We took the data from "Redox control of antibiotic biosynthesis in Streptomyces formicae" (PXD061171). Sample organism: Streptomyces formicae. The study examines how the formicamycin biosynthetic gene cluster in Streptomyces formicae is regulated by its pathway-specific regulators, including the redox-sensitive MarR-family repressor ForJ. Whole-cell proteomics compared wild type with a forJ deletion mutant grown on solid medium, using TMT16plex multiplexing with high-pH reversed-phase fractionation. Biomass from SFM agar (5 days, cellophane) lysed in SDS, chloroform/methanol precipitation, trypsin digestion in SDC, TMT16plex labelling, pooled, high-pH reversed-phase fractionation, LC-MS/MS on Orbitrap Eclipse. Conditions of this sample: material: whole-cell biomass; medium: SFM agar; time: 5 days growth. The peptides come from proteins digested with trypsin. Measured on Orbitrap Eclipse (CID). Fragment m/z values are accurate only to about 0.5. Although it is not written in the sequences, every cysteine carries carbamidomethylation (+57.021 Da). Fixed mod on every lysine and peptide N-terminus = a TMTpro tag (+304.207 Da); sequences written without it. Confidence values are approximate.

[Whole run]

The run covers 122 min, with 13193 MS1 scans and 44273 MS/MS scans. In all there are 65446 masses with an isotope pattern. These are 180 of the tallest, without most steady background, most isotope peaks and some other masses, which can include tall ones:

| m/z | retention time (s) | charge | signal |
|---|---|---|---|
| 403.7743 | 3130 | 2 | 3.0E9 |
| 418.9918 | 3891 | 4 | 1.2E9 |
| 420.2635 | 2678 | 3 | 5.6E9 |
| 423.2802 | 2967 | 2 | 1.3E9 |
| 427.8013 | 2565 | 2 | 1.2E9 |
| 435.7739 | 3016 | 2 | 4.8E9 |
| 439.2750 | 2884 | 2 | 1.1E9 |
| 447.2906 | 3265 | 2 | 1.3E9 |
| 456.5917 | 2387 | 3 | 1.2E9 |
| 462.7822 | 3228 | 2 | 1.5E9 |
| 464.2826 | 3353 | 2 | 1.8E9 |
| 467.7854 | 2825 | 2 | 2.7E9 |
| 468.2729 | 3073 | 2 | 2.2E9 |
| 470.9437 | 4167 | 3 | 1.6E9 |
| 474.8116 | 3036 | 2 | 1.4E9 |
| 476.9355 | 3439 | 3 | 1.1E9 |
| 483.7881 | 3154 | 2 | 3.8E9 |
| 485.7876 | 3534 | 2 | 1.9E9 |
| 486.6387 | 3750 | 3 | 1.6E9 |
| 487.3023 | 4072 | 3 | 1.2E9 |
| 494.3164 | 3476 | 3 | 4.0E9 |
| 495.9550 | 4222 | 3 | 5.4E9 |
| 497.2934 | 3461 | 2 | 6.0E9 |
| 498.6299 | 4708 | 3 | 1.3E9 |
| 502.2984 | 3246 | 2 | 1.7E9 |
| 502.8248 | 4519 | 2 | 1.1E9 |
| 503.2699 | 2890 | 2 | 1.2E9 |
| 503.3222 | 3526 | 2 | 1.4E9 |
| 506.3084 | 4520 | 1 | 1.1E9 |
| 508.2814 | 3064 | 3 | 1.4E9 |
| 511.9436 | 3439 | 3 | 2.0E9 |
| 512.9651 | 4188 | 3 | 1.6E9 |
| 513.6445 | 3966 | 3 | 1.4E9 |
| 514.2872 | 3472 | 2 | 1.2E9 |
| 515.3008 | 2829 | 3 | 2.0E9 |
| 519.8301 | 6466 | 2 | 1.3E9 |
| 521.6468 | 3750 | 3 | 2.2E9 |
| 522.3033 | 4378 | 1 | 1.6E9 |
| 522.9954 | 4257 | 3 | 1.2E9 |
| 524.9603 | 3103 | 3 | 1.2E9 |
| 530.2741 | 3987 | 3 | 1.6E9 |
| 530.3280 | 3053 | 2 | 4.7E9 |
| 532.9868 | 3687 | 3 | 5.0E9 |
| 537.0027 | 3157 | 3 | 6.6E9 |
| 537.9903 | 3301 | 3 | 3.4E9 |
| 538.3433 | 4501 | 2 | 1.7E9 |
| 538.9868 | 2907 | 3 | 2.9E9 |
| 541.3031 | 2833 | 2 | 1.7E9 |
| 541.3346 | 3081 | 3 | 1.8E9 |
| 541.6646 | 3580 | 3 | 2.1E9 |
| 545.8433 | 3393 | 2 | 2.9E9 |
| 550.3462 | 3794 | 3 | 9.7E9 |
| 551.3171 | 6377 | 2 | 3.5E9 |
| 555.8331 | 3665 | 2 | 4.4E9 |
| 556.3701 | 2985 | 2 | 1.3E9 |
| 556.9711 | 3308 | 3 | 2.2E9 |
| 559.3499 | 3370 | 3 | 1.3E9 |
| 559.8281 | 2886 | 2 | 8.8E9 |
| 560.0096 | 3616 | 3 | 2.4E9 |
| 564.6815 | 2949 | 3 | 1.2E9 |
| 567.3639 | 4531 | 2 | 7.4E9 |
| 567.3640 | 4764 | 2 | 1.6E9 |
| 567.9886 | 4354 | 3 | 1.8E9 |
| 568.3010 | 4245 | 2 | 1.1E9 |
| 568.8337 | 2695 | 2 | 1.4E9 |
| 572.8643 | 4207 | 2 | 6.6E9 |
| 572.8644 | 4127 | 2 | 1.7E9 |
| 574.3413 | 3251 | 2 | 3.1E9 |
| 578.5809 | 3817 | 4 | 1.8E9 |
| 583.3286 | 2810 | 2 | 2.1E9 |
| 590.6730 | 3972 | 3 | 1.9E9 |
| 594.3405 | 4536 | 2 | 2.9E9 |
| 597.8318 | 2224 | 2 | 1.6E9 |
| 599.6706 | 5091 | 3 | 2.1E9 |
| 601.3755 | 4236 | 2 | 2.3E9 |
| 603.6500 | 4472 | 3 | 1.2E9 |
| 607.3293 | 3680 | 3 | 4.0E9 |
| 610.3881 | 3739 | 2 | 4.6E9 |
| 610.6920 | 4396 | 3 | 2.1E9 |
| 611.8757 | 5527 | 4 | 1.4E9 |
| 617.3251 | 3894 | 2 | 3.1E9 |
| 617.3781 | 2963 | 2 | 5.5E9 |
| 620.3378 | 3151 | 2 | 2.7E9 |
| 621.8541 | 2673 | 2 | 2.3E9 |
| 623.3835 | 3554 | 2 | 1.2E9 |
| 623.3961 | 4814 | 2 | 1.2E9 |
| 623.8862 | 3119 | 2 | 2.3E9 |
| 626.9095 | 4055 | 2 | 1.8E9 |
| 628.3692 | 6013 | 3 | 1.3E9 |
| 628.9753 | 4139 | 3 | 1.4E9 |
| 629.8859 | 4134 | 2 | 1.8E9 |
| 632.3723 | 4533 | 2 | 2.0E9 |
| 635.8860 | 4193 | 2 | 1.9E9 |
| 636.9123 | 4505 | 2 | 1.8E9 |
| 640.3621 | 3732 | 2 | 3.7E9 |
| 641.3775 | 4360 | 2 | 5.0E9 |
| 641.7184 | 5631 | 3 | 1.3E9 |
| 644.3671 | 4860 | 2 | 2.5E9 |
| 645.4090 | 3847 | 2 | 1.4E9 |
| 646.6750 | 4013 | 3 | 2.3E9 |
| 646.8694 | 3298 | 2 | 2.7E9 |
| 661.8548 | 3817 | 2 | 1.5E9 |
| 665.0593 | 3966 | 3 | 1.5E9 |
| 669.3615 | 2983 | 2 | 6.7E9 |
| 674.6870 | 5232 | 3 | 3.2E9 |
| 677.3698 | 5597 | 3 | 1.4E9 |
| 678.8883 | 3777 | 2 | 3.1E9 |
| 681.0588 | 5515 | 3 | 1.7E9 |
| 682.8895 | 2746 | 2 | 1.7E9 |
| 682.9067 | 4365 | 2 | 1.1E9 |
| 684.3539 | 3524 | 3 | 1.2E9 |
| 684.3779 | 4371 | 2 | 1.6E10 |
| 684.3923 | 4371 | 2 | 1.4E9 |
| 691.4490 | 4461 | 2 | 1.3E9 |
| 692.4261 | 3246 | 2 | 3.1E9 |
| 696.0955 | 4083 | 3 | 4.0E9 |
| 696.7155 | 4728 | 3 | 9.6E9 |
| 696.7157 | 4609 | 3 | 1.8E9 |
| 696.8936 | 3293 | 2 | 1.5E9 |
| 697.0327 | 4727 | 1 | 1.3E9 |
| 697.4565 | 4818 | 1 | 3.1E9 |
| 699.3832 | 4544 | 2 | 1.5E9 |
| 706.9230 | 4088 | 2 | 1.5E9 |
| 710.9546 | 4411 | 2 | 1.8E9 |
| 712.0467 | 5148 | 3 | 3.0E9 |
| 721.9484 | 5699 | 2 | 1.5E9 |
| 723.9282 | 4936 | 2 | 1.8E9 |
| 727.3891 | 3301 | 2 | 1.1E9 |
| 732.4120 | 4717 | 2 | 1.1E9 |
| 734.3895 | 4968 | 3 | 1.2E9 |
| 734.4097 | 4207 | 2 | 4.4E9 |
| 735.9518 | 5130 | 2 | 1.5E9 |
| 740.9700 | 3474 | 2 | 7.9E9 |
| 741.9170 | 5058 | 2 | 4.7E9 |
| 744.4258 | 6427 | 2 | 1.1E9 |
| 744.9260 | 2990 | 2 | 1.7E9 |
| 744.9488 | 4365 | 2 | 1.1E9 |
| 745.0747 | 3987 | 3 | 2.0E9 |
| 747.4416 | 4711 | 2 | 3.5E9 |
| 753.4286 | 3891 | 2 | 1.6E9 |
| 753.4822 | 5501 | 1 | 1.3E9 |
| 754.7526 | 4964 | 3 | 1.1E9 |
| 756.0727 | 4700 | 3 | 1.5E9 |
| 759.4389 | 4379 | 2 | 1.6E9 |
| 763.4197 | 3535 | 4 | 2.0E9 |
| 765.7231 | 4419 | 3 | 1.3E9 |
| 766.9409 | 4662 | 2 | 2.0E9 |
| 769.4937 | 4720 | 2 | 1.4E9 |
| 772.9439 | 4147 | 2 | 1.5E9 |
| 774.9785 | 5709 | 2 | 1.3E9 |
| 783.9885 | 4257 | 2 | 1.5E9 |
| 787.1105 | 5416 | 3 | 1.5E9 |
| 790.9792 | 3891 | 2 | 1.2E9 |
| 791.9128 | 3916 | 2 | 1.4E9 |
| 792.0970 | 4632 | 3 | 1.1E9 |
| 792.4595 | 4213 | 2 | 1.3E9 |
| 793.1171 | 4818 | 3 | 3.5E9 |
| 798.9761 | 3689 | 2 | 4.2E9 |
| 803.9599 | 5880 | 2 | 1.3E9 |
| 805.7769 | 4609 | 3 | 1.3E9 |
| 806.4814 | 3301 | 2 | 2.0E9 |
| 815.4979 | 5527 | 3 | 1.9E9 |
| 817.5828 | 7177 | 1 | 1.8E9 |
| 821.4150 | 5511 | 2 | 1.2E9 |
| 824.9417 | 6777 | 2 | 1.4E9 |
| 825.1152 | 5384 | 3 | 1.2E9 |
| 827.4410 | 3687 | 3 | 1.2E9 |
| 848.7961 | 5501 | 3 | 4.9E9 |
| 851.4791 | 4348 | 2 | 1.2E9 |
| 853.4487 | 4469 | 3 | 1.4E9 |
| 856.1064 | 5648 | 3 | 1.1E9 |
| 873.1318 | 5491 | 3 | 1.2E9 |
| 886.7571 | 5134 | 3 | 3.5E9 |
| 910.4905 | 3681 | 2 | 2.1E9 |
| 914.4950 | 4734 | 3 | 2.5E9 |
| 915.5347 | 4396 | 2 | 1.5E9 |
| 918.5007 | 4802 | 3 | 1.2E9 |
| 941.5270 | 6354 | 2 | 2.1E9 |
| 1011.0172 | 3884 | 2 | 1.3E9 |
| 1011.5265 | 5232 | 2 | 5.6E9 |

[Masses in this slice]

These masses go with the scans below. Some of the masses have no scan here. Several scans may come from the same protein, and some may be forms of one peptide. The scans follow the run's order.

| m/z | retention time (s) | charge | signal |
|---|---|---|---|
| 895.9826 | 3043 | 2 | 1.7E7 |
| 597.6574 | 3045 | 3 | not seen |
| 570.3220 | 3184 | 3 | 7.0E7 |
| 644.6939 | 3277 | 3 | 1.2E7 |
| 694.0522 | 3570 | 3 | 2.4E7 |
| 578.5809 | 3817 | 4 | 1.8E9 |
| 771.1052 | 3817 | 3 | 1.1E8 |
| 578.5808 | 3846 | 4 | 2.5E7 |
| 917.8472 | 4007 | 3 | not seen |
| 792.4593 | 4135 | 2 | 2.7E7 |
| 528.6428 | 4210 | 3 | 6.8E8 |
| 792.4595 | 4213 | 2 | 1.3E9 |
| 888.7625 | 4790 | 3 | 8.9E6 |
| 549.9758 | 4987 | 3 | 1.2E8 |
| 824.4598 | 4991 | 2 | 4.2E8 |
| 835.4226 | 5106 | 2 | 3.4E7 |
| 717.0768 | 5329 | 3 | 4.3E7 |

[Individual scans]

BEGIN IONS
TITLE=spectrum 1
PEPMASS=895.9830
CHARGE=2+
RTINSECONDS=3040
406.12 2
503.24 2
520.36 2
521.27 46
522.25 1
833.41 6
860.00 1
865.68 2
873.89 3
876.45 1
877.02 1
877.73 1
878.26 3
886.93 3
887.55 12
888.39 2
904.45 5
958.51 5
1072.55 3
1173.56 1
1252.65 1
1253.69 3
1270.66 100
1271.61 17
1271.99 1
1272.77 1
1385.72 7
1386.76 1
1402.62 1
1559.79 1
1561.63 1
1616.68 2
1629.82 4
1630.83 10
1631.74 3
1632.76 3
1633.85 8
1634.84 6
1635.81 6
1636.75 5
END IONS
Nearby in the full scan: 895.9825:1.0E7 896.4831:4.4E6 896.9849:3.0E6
Marked peaks:
ion	m/z
b2-H2O	503.24
b2	521.27
b2 M+1	522.25
b5	833.41
p-H2O^2	886.93
b6	904.45
y9	958.51
y10	1072.55
y12-H2O	1252.65
y12-NH3	1253.69
y12	1270.66
y12 M+1	1271.61
Best hit: TDPTNAPSQSVLTR
Chance of being right: 99%
Close rivals: -

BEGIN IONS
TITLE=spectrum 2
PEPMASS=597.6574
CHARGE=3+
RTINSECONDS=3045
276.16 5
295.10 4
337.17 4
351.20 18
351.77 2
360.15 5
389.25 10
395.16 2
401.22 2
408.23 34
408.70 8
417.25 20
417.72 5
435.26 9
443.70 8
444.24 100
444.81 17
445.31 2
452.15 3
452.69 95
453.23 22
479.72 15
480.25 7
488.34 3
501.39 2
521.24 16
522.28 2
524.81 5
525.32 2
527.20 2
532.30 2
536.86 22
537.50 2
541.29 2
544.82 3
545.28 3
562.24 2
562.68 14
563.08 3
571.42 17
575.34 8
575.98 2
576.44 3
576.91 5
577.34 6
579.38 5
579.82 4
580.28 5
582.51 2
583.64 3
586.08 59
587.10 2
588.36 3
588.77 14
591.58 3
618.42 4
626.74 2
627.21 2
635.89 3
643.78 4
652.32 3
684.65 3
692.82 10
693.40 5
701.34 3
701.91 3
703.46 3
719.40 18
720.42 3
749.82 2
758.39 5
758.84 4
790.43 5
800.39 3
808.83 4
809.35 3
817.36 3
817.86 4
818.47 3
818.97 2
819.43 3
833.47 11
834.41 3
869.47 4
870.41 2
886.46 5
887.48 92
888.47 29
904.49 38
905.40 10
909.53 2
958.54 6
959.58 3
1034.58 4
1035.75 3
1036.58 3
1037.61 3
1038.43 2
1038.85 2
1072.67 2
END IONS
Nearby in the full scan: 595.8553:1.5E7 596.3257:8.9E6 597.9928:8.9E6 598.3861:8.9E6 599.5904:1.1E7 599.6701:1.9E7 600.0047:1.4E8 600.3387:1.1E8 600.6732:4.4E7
The same neutral mass as scan 1, in a different charge state and at about the same time. Shared peaks include scan 1's b2, b5, b6, y9 and y10.
Marked peaks:
ion	m/z
y2	276.16
y3	389.25
b5^2	417.25
y8-H2O^2	435.26
y8^2	444.24
b6^2	452.69
y9^2	479.72
y4	488.34
b2	521.24
b2 M+1	522.28
y10^2	536.86
y5	575.34
b3	618.42
y12^2	635.89
b11-H2O^2	692.82
b4-H2O	701.34
y6	703.46
b4	719.40
b4 M+1	720.42
y7	790.43
b5	833.47
b5 M+1	834.41
b6-H2O	886.46
y8	887.48
y8 M+1	888.47
b6	904.49
b6 M+1	905.40
y9	958.54
y9 M+1	959.58
y10	1072.67
Best hit: TDPTNAPSQSVLTR
Chance of being right: 99%
Close rivals: -

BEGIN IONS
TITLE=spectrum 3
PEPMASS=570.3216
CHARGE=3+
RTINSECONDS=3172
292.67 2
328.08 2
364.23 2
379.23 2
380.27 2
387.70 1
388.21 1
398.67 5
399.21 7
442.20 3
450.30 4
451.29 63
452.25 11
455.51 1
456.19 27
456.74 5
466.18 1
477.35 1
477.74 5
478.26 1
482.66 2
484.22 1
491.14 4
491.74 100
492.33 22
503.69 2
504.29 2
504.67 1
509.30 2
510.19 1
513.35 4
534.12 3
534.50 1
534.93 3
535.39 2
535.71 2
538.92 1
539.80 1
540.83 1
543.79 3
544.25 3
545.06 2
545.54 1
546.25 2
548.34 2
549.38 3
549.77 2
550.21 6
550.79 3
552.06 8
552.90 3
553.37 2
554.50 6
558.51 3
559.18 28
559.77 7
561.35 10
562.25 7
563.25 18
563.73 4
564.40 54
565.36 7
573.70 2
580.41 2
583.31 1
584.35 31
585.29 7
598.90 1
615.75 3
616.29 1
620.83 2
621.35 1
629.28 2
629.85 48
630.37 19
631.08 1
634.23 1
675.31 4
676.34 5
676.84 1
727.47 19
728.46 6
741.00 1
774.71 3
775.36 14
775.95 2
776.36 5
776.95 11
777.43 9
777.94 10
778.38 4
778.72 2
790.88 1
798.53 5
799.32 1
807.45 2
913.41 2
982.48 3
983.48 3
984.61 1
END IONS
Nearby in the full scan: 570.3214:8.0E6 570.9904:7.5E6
Marked peaks:
ion	m/z
b1	442.20
y1	451.29
y1 M+1	452.25
b6^2	456.19
b7^2	491.74
b2	513.35
y7^2	563.25
y2	564.40
y2 M+1	565.36
b3	584.35
b3 M+1	585.29
b9^2	629.85
y3	727.47
y3 M+1	728.46
y4	798.53
b7	982.48
b7 M+1	983.48
Best hit: HAAPDDAYLK
Chance of being right: 99%
Close rivals: -

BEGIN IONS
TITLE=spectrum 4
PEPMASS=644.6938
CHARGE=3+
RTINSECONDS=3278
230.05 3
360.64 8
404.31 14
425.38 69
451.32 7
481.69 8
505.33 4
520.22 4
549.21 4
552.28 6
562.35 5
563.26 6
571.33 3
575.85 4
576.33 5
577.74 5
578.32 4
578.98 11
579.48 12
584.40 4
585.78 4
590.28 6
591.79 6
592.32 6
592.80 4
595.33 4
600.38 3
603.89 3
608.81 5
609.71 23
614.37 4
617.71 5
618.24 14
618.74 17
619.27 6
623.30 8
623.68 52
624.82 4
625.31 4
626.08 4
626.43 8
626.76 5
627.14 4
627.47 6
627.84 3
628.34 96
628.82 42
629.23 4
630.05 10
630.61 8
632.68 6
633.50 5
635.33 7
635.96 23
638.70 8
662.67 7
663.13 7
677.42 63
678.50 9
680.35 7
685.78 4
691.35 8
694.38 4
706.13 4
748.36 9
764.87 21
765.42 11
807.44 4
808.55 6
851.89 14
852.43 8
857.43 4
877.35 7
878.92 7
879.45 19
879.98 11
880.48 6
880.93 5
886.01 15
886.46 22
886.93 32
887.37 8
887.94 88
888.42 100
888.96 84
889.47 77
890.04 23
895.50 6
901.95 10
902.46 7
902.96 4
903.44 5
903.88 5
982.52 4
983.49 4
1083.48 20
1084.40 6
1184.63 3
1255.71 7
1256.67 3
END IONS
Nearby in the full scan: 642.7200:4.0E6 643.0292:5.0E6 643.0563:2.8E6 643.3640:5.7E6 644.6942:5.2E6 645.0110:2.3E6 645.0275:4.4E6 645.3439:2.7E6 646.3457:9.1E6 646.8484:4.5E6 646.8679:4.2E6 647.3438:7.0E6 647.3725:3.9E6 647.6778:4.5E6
Marked peaks:
ion	m/z
b1	404.31
y4^2	425.38
b2	505.33
b3	562.35
y8^2	628.34
p-H2O^3	638.70
b4	677.42
b4 M+1	678.50
b5	748.36
y11^2	764.87
b11^2	879.45
b8	1083.48
b8 M+1	1084.40
y7	1184.63
y8	1255.71
y8 M+1	1256.67
Best hit: VTGN[+0.9840]AYGDEIKR
Chance of being right: 99%
Close rivals: -

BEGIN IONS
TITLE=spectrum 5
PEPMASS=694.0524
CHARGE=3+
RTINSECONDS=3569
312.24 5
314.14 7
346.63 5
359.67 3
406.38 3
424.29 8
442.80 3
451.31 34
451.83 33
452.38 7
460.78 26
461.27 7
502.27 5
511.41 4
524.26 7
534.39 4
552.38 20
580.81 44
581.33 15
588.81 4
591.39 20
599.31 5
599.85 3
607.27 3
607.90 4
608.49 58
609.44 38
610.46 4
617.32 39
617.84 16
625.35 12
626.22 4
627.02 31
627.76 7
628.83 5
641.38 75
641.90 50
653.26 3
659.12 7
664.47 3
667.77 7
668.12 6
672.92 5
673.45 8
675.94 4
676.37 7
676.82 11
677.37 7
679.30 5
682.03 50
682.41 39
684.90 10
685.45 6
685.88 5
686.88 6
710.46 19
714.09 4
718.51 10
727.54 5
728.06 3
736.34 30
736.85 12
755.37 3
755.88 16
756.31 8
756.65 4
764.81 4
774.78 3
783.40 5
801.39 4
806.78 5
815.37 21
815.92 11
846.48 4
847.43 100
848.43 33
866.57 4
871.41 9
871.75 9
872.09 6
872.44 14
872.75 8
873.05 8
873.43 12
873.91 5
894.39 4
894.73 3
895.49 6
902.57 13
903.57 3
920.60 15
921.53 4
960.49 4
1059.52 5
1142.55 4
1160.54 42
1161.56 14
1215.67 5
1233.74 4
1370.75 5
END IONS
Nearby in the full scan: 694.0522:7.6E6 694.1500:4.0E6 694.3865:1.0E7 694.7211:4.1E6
Marked peaks:
ion	m/z
b1	406.38
y1	451.31
y6^2	460.78
y7^2	511.41
y2-H2O	534.39
y2	552.38
b9^2	580.81
y3-H2O	591.39
y9-H2O^2	608.49
y3	609.44
y3 M+1	610.46
y9^2	617.32
b11-H2O^2	676.82
y10^2	682.03
y4	710.46
b5	718.51
b12^2	736.34
b13-H2O^2	755.88
b14^2	815.37
b6	847.43
b6 M+1	848.43
y6-H2O	902.57
y6	920.60
y6 M+1	921.53
b8	1059.52
b9-H2O	1142.55
b9	1160.54
b9 M+1	1161.56
y9	1233.74
b11	1370.75
Best hit: TSGPAEPDTPLTGTK
Chance of being right: 99%
Close rivals: -

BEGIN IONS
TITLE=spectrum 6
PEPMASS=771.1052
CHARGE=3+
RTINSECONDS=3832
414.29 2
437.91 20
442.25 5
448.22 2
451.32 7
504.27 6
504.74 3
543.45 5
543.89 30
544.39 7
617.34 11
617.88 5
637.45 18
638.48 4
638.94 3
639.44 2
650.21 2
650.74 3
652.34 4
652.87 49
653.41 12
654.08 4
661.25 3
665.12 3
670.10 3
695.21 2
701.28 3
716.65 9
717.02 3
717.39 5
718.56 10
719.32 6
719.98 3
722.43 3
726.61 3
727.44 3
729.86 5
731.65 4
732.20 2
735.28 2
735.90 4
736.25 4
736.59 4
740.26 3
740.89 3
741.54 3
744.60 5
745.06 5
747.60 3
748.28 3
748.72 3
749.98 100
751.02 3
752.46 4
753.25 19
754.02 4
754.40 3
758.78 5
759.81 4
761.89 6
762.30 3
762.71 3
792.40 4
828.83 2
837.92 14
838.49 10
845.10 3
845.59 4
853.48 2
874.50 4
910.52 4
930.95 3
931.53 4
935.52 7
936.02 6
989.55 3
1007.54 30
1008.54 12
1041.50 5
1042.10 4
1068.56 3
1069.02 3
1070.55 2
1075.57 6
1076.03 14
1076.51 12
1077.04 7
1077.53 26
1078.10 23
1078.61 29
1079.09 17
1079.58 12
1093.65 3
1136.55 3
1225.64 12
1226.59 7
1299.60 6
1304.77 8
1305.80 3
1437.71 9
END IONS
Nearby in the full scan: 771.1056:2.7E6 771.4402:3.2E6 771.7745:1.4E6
Marked peaks:
ion	m/z
a1	414.29
b2^2	437.91
b1	442.25
y1	451.32
y6^2	504.27
b4^2	543.89
b5^2	617.34
y2	637.45
y2 M+1	638.48
b6^2	652.87
y3	752.46
b10^2	837.92
y4	853.48
b2	874.50
y5	910.52
b11^2	930.95
y11^2	935.52
y6	1007.54
y6 M+1	1008.54
y7	1078.61
y8	1225.64
y8 M+1	1226.59
b6	1304.77
b6 M+1	1305.80
y10	1437.71
Best hit: HKPDFAPGTDWK
Chance of being right: 99%
Close rivals: -

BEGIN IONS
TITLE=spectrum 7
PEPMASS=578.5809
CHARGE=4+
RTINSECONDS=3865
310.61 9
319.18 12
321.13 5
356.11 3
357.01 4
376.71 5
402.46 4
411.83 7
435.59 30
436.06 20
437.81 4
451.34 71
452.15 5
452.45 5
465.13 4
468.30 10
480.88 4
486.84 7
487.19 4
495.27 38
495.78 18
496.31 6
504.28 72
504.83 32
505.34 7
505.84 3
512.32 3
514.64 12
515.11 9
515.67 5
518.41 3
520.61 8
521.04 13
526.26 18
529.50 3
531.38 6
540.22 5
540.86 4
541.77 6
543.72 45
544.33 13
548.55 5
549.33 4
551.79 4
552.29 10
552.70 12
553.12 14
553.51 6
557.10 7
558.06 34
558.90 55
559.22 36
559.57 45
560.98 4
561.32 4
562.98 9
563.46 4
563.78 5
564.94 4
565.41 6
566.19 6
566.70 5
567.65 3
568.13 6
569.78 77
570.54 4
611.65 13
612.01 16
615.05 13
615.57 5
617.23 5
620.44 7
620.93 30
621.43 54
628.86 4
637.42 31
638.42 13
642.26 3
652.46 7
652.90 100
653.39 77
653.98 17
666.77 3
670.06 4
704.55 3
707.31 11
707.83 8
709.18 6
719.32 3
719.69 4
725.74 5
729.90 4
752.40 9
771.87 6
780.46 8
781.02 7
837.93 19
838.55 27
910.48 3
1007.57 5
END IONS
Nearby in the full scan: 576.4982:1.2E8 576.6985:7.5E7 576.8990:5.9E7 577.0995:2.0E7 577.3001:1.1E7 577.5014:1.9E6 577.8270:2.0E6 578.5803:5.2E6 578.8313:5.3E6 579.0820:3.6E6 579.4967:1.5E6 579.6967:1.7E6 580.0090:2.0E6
Same neutral mass as scan 6, in a different charge state. The peaks in common include scan 6's b6^2, b10^2, y1, y2, y3, y5, y6 and y6^2.
Marked peaks:
ion	m/z
y2^2	319.18
y1	451.34
y1 M+1	452.15
b7^3	468.30
y6^2	504.28
b4^2	543.72
b10^3	559.22
b11^3	621.43
y2	637.42
y2 M+1	638.42
b6^2	652.90
y3	752.40
b10^2	837.93
y5	910.48
y6	1007.57
Best hit: HKPDFAPGTDWK
Chance of being right: 99%
Close rivals: -

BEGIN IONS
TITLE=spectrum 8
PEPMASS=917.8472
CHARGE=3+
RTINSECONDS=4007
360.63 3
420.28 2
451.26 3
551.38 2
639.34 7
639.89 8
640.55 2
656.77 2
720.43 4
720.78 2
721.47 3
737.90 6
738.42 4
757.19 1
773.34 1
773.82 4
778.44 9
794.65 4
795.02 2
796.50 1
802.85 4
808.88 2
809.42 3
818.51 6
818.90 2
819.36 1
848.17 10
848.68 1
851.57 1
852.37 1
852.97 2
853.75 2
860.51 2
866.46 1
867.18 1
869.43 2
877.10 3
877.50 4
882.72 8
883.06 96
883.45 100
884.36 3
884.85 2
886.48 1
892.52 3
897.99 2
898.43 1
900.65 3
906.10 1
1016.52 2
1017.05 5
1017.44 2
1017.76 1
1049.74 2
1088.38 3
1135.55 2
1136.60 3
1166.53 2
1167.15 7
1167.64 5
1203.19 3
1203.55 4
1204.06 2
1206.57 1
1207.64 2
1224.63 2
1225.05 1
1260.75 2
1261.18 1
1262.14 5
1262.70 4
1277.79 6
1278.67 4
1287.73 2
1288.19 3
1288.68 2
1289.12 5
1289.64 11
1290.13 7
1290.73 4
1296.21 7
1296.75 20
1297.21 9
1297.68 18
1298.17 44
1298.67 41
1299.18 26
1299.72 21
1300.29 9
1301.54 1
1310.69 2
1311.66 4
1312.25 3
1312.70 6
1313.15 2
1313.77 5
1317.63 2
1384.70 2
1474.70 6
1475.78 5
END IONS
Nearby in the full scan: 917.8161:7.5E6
Marked peaks:
ion	m/z
y10^2	639.34
y3	720.43
b7^2	737.90
y16^3	778.44
y4-NH3	818.51
y5	892.52
b14^2	1016.52
y10	1277.79
y10 M+1	1278.67
b16^2	1289.64
b7	1474.70
b7 M+1	1475.78
Best hit: DKYGTWDAASGVGDLKR
Chance of being right: 90%
Close rivals: -

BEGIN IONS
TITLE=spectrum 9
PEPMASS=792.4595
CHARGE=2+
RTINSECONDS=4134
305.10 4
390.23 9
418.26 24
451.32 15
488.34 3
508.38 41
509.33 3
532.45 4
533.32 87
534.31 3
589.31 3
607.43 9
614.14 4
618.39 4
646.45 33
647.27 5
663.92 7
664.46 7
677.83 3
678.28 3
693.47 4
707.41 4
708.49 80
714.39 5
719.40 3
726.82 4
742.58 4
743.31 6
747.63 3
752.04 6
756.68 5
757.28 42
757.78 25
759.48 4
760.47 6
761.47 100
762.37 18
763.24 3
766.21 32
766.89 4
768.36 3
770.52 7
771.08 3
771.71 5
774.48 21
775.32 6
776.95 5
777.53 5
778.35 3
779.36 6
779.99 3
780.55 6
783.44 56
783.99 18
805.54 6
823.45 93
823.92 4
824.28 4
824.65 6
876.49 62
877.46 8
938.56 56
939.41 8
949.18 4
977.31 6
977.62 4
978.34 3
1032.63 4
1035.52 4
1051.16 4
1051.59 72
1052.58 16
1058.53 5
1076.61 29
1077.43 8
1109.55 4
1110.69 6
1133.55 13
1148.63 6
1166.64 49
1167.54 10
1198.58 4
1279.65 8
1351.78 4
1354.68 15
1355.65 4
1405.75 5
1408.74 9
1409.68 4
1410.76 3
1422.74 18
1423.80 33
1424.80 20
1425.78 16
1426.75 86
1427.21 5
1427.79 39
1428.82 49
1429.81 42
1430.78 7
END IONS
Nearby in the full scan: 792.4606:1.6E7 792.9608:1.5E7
Marked peaks:
ion	m/z
a1	390.23
b1	418.26
y1	451.32
y2	508.38
y2 M+1	509.33
b2	533.32
b2 M+1	534.31
y3	607.43
a3	618.39
b3	646.45
b3 M+1	647.27
y4	708.49
b4	761.47
b4 M+1	762.37
p-H2O^2	783.44
y5-H2O	805.54
y5	823.45
b5	876.49
b5 M+1	877.46
y6	938.56
y6 M+1	939.41
b6	977.62
y7	1051.59
y7 M+1	1052.58
b7-H2O	1058.53
b7	1076.61
b7 M+1	1077.43
b8	1133.55
y8-H2O	1148.63
y8	1166.64
y8 M+1	1167.54
Best hit: IDLDDTVGK
Chance of being right: 99%
Close rivals: -

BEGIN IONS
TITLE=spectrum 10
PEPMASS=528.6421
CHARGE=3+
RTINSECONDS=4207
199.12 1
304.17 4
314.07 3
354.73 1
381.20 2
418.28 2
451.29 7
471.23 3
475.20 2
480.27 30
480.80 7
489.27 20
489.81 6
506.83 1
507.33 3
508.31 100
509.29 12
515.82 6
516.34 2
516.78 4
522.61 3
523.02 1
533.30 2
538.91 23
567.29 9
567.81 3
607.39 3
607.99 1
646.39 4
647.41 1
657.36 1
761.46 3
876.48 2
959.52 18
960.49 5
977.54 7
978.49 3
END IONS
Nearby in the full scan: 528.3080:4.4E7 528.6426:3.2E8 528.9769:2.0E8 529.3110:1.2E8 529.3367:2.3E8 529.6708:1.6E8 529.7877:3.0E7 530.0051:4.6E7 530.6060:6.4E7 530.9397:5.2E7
Same neutral mass as scan 9, in a different charge state. Shared peaks include that scan's b2, b3, b4, b5, b6, y1, y2 and y3.
Marked peaks:
ion	m/z
y3^2	304.17
b4^2	381.20
b1	418.28
y1	451.29
b6-H2O^2	480.27
b6^2	489.27
y2	508.31
y2 M+1	509.29
p-H2O^3	522.61
b2	533.30
b7^2	538.91
b8^2	567.29
y3	607.39
b3	646.39
b3 M+1	647.41
b4	761.46
b5	876.48
b6-H2O	959.52
b6-H2O M+1	960.49
b6	977.54
b6 M+1	978.49
Best hit: IDLDDTVGK
Chance of being right: 99%
Close rivals: -

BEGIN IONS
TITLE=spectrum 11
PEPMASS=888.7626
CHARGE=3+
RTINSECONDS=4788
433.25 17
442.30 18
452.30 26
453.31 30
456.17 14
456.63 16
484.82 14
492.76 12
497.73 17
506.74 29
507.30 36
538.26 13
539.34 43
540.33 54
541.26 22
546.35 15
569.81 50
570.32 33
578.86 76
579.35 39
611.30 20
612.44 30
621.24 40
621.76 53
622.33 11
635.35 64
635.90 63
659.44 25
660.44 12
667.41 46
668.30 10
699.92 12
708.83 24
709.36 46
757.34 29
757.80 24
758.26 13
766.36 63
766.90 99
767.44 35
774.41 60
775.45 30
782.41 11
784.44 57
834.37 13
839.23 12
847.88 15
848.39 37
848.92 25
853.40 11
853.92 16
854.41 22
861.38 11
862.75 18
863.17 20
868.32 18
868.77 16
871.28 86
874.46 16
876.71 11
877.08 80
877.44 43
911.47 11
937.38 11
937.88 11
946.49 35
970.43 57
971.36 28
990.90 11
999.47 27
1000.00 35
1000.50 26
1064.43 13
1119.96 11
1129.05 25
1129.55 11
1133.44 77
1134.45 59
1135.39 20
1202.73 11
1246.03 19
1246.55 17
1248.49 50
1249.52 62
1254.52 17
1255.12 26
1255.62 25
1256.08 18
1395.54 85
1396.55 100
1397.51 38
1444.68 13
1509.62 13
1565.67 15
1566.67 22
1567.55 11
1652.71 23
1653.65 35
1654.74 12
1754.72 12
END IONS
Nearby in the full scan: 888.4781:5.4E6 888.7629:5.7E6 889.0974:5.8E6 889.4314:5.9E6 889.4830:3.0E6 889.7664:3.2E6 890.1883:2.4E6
Marked peaks:
ion	m/z
b1	433.25
y7^2	442.30
b5^2	456.17
b6^2	506.74
y4	538.26
b2	546.35
b8^2	578.86
b9^2	635.35
b3	659.44
b3 M+1	660.44
y5	667.41
y5 M+1	668.30
b10-H2O^2	699.92
b10^2	709.36
b11-H2O^2 or b4-NH3	757.34
b11^2	766.90
b4	774.41
b4 M+1	775.45
y6	782.41
b12^2	848.39
y15^2	877.44
b5	911.47
y8	970.43
y8 M+1	971.36
b15^2	999.47
y9	1133.44
y9 M+1	1134.45
b19^2	1246.03
y10	1248.49
y11	1395.54
y13	1565.67
y14	1652.71
Best hit: QILN[+0.9840]HTSGIFDYSTDEEFSR
Chance of being right: 95%
Close rivals: -

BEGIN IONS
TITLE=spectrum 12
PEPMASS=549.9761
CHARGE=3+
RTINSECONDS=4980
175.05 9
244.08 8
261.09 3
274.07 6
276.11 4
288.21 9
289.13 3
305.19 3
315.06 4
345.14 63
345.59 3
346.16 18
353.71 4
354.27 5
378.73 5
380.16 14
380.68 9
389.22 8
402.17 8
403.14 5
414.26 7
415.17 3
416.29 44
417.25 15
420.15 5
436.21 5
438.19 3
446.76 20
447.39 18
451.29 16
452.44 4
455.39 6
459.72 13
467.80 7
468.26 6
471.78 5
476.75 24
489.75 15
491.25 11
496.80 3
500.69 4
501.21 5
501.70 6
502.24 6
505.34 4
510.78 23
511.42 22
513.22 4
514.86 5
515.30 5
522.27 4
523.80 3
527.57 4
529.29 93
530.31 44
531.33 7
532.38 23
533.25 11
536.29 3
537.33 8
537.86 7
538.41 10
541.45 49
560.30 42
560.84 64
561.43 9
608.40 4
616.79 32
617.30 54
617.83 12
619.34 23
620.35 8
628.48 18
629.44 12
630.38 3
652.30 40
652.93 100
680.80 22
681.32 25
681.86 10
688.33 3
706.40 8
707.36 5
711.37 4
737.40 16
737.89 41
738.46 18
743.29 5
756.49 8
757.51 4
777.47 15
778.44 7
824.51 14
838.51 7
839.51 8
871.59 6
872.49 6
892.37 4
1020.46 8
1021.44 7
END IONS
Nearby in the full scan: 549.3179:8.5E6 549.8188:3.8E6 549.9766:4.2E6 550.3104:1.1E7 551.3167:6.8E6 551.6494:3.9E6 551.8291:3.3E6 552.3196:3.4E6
Marked peaks:
ion	m/z
y1	175.05
y2	288.21
y3	345.14
y7^2	378.73
y4	416.29
y4 M+1	417.25
y8^2	436.21
b6^2	446.76
y9^2	471.78
b1	491.25
b7^2	510.78
y10^2	515.30
y5	529.29
y5 M+1	530.31
b8^2	560.30
b9^2	617.30
b3	619.34
b3 M+1	620.35
y6	628.48
b10^2	652.30
b11^2	681.32
b4-H2O	688.33
b4	706.40
b12^2	737.89
y7	756.49
y7 M+1	757.51
b5	777.47
b5 M+1	778.44
y8	871.59
b6	892.37
b7	1020.46
Best hit: WGASADQVIAGLR
Chance of being right: 99%
Close rivals: -

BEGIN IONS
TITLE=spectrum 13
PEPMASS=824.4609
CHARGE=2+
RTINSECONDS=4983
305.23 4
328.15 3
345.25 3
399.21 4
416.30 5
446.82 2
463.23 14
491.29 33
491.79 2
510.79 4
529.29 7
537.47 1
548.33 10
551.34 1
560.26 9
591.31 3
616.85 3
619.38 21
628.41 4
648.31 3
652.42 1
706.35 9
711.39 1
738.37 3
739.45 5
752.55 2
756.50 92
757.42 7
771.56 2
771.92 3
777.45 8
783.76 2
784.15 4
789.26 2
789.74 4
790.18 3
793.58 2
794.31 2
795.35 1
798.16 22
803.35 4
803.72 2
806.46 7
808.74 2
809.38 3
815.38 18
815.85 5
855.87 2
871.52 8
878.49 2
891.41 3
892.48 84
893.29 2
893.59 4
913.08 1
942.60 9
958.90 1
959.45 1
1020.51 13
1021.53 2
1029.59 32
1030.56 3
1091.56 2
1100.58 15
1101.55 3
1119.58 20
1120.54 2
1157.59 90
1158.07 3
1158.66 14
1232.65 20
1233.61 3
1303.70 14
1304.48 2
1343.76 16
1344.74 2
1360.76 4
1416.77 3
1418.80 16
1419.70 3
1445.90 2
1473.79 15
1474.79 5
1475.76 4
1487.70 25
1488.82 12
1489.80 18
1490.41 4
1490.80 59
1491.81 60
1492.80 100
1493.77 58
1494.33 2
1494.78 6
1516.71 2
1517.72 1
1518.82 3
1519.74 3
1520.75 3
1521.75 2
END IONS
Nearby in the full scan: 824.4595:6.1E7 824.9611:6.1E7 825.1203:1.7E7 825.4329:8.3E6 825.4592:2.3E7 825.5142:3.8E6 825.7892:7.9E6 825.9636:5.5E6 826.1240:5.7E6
The same neutral mass as scan 12, in a different charge state and at about the same time. Shared peaks include scan 12's b6, b7, y3, y4, y5, y6, y7 and y8.
Marked peaks:
ion	m/z
y3-NH3	328.15
y3	345.25
y4-NH3	399.21
y4	416.30
a1	463.23
b1	491.29
y5	529.29
b2	548.33
a3	591.31
b3	619.38
y6	628.41
b4	706.35
y7-NH3	739.45
y7	756.50
y7 M+1	757.42
b5	777.45
p-H2O^2	815.38
y8	871.52
b6	892.48
b6 M+1	893.29
y9	942.60
b7	1020.51
b7 M+1	1021.53
y10	1029.59
y10 M+1	1030.56
y11	1100.58
b8	1119.58
b8 M+1	1120.54
y12	1157.59
b9	1232.65
b9 M+1	1233.61
b10	1303.70
b11-NH3	1343.76
b11-NH3 M+1	1344.74
b11	1360.76
b12	1473.79
b12 M+1	1474.79
Best hit: WGASADQVIAGLR
Chance of being right: 99%
Close rivals: -

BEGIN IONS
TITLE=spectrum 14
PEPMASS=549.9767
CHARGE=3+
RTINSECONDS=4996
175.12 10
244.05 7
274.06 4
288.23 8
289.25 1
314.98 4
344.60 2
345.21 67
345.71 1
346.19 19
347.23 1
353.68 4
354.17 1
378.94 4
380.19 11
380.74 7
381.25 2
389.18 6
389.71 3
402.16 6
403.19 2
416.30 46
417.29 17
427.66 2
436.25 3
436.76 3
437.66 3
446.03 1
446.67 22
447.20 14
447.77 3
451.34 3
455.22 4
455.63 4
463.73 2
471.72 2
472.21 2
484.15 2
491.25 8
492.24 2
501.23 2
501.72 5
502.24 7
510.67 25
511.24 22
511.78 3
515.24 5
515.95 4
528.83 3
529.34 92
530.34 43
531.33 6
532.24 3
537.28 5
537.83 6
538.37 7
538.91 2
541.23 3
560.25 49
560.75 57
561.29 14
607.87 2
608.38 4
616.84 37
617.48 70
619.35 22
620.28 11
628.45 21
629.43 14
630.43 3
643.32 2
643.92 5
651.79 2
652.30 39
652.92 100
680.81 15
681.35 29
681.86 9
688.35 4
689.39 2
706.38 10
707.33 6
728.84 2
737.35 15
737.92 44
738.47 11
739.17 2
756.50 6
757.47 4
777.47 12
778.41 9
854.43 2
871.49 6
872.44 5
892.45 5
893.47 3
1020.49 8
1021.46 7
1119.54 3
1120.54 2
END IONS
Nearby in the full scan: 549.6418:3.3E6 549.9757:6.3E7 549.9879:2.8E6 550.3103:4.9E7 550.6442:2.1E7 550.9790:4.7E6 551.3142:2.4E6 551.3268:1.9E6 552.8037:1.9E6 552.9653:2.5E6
Same neutral mass as scan 13, at another charge and at about the same time. Shared peaks include that scan's b7, b8, y3, y4, y5, y6, y7 and y8.
Marked peaks:
ion	m/z
y1	175.12
y2	288.23
y3	345.21
y7^2	378.94
y4	416.30
y4 M+1	417.29
y8^2	436.25
b6^2	446.67
y9^2	471.72
b1	491.25
b1 M+1	492.24
b7^2	510.67
y10^2	515.24
y5	529.34
y5 M+1	530.34
b8^2	560.75
b9^2	616.84
b3	619.35
b3 M+1	620.28
y6	628.45
b10^2	652.30
b11^2	681.35
b4-H2O	688.35
b4-H2O M+1	689.39
b4	706.38
b4 M+1	707.33
b12^2	737.35
y7	756.50
y7 M+1	757.47
b5	777.47
y8	871.49
b6	892.45
b6 M+1	893.47
b7	1020.49
b7 M+1	1021.46
b8	1119.54
b8 M+1	1120.54
Best hit: WGASADQVIAGLR
Chance of being right: 99%
Close rivals: -

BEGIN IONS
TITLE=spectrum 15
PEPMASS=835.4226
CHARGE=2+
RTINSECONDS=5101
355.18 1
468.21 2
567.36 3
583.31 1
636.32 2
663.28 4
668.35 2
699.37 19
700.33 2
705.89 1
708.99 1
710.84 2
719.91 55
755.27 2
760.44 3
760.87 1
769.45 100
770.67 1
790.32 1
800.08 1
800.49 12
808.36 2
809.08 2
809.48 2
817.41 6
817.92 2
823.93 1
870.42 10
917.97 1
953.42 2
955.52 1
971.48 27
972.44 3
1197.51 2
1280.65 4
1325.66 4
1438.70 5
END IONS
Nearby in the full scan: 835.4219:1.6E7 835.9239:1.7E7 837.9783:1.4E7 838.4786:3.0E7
Marked peaks:
ion	m/z
b2	583.31
y6	699.37
y6 M+1	700.33
y7	800.49
b4	870.42
b5-H2O	953.42
b5	971.48
b5 M+1	972.44
b8	1325.66
b9	1438.70
Best hit: YDTWTPEQLVN
Chance of being right: 99%
Close rivals: -

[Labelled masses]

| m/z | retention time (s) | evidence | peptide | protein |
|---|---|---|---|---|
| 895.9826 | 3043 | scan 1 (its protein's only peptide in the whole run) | TDPTNAPSQSVLTR | N-acetyltransferase domain-containing protein (A0A291QAF4) (rests on one peptide) |
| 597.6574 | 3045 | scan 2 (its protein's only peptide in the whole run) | TDPTNAPSQSVLTR | N-acetyltransferase domain-containing protein (A0A291QAF4) (rests on one peptide) |
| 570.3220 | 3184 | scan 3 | HAAPDDAYLK | DUF306 domain-containing protein (A0A291QBP1) |
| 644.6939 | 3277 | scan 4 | VTGN[+0.9840]AYGDEIKR | D-alanyl-D-alanine carboxypeptidase (A0A291Q8D9) |
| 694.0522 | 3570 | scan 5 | TSGPAEPDTPLTGTK | DUF306 domain-containing protein (A0A291QBP1) |
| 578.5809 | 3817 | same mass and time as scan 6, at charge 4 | HKPDFAPGTDWK | D-alanyl-D-alanine carboxypeptidase (A0A291Q8D9) |
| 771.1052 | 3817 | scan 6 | HKPDFAPGTDWK | D-alanyl-D-alanine carboxypeptidase (A0A291Q8D9) |
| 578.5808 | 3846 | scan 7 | HKPDFAPGTDWK | D-alanyl-D-alanine carboxypeptidase (A0A291Q8D9) |
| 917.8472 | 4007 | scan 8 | DKYGTWDAASGVGDLKR | D-alanyl-D-alanine carboxypeptidase (A0A291Q8D9) |
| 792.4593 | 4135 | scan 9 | IDLDDTVGK | D-alanyl-D-alanine carboxypeptidase (A0A291Q8D9) |
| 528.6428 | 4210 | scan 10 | IDLDDTVGK | D-alanyl-D-alanine carboxypeptidase (A0A291Q8D9) |
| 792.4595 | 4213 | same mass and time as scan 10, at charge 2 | IDLDDTVGK | D-alanyl-D-alanine carboxypeptidase (A0A291Q8D9) |
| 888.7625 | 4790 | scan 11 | QILN[+0.9840]HTSGIFDYSTDEEFSR | D-alanyl-D-alanine carboxypeptidase (A0A291Q8D9) |
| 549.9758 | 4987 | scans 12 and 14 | WGASADQVIAGLR | Acylhydrolase (A0A291QJN2) |
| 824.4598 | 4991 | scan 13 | WGASADQVIAGLR | Acylhydrolase (A0A291QJN2) |
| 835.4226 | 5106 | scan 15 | YDTWTPEQLVN | D-alanyl-D-alanine carboxypeptidase (A0A291Q8D9) |
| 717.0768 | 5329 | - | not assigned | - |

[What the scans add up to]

- Scans 3 and 5: 2 peptides of DUF306 domain-containing protein (KY5_3889c, A0A291QBP1). These scans cover residues 63-72 and 154-168 of its 290 residues.
- Scans 4, 6, 7, 8, 9, 10, 11 and 15: 6 peptides of D-alanyl-D-alanine carboxypeptidase (KY5_2768c, A0A291Q8D9). These scans cover residues 68-84, 117-125, 145-164, 176-186, 191-202 and 218-229 of its 392 residues.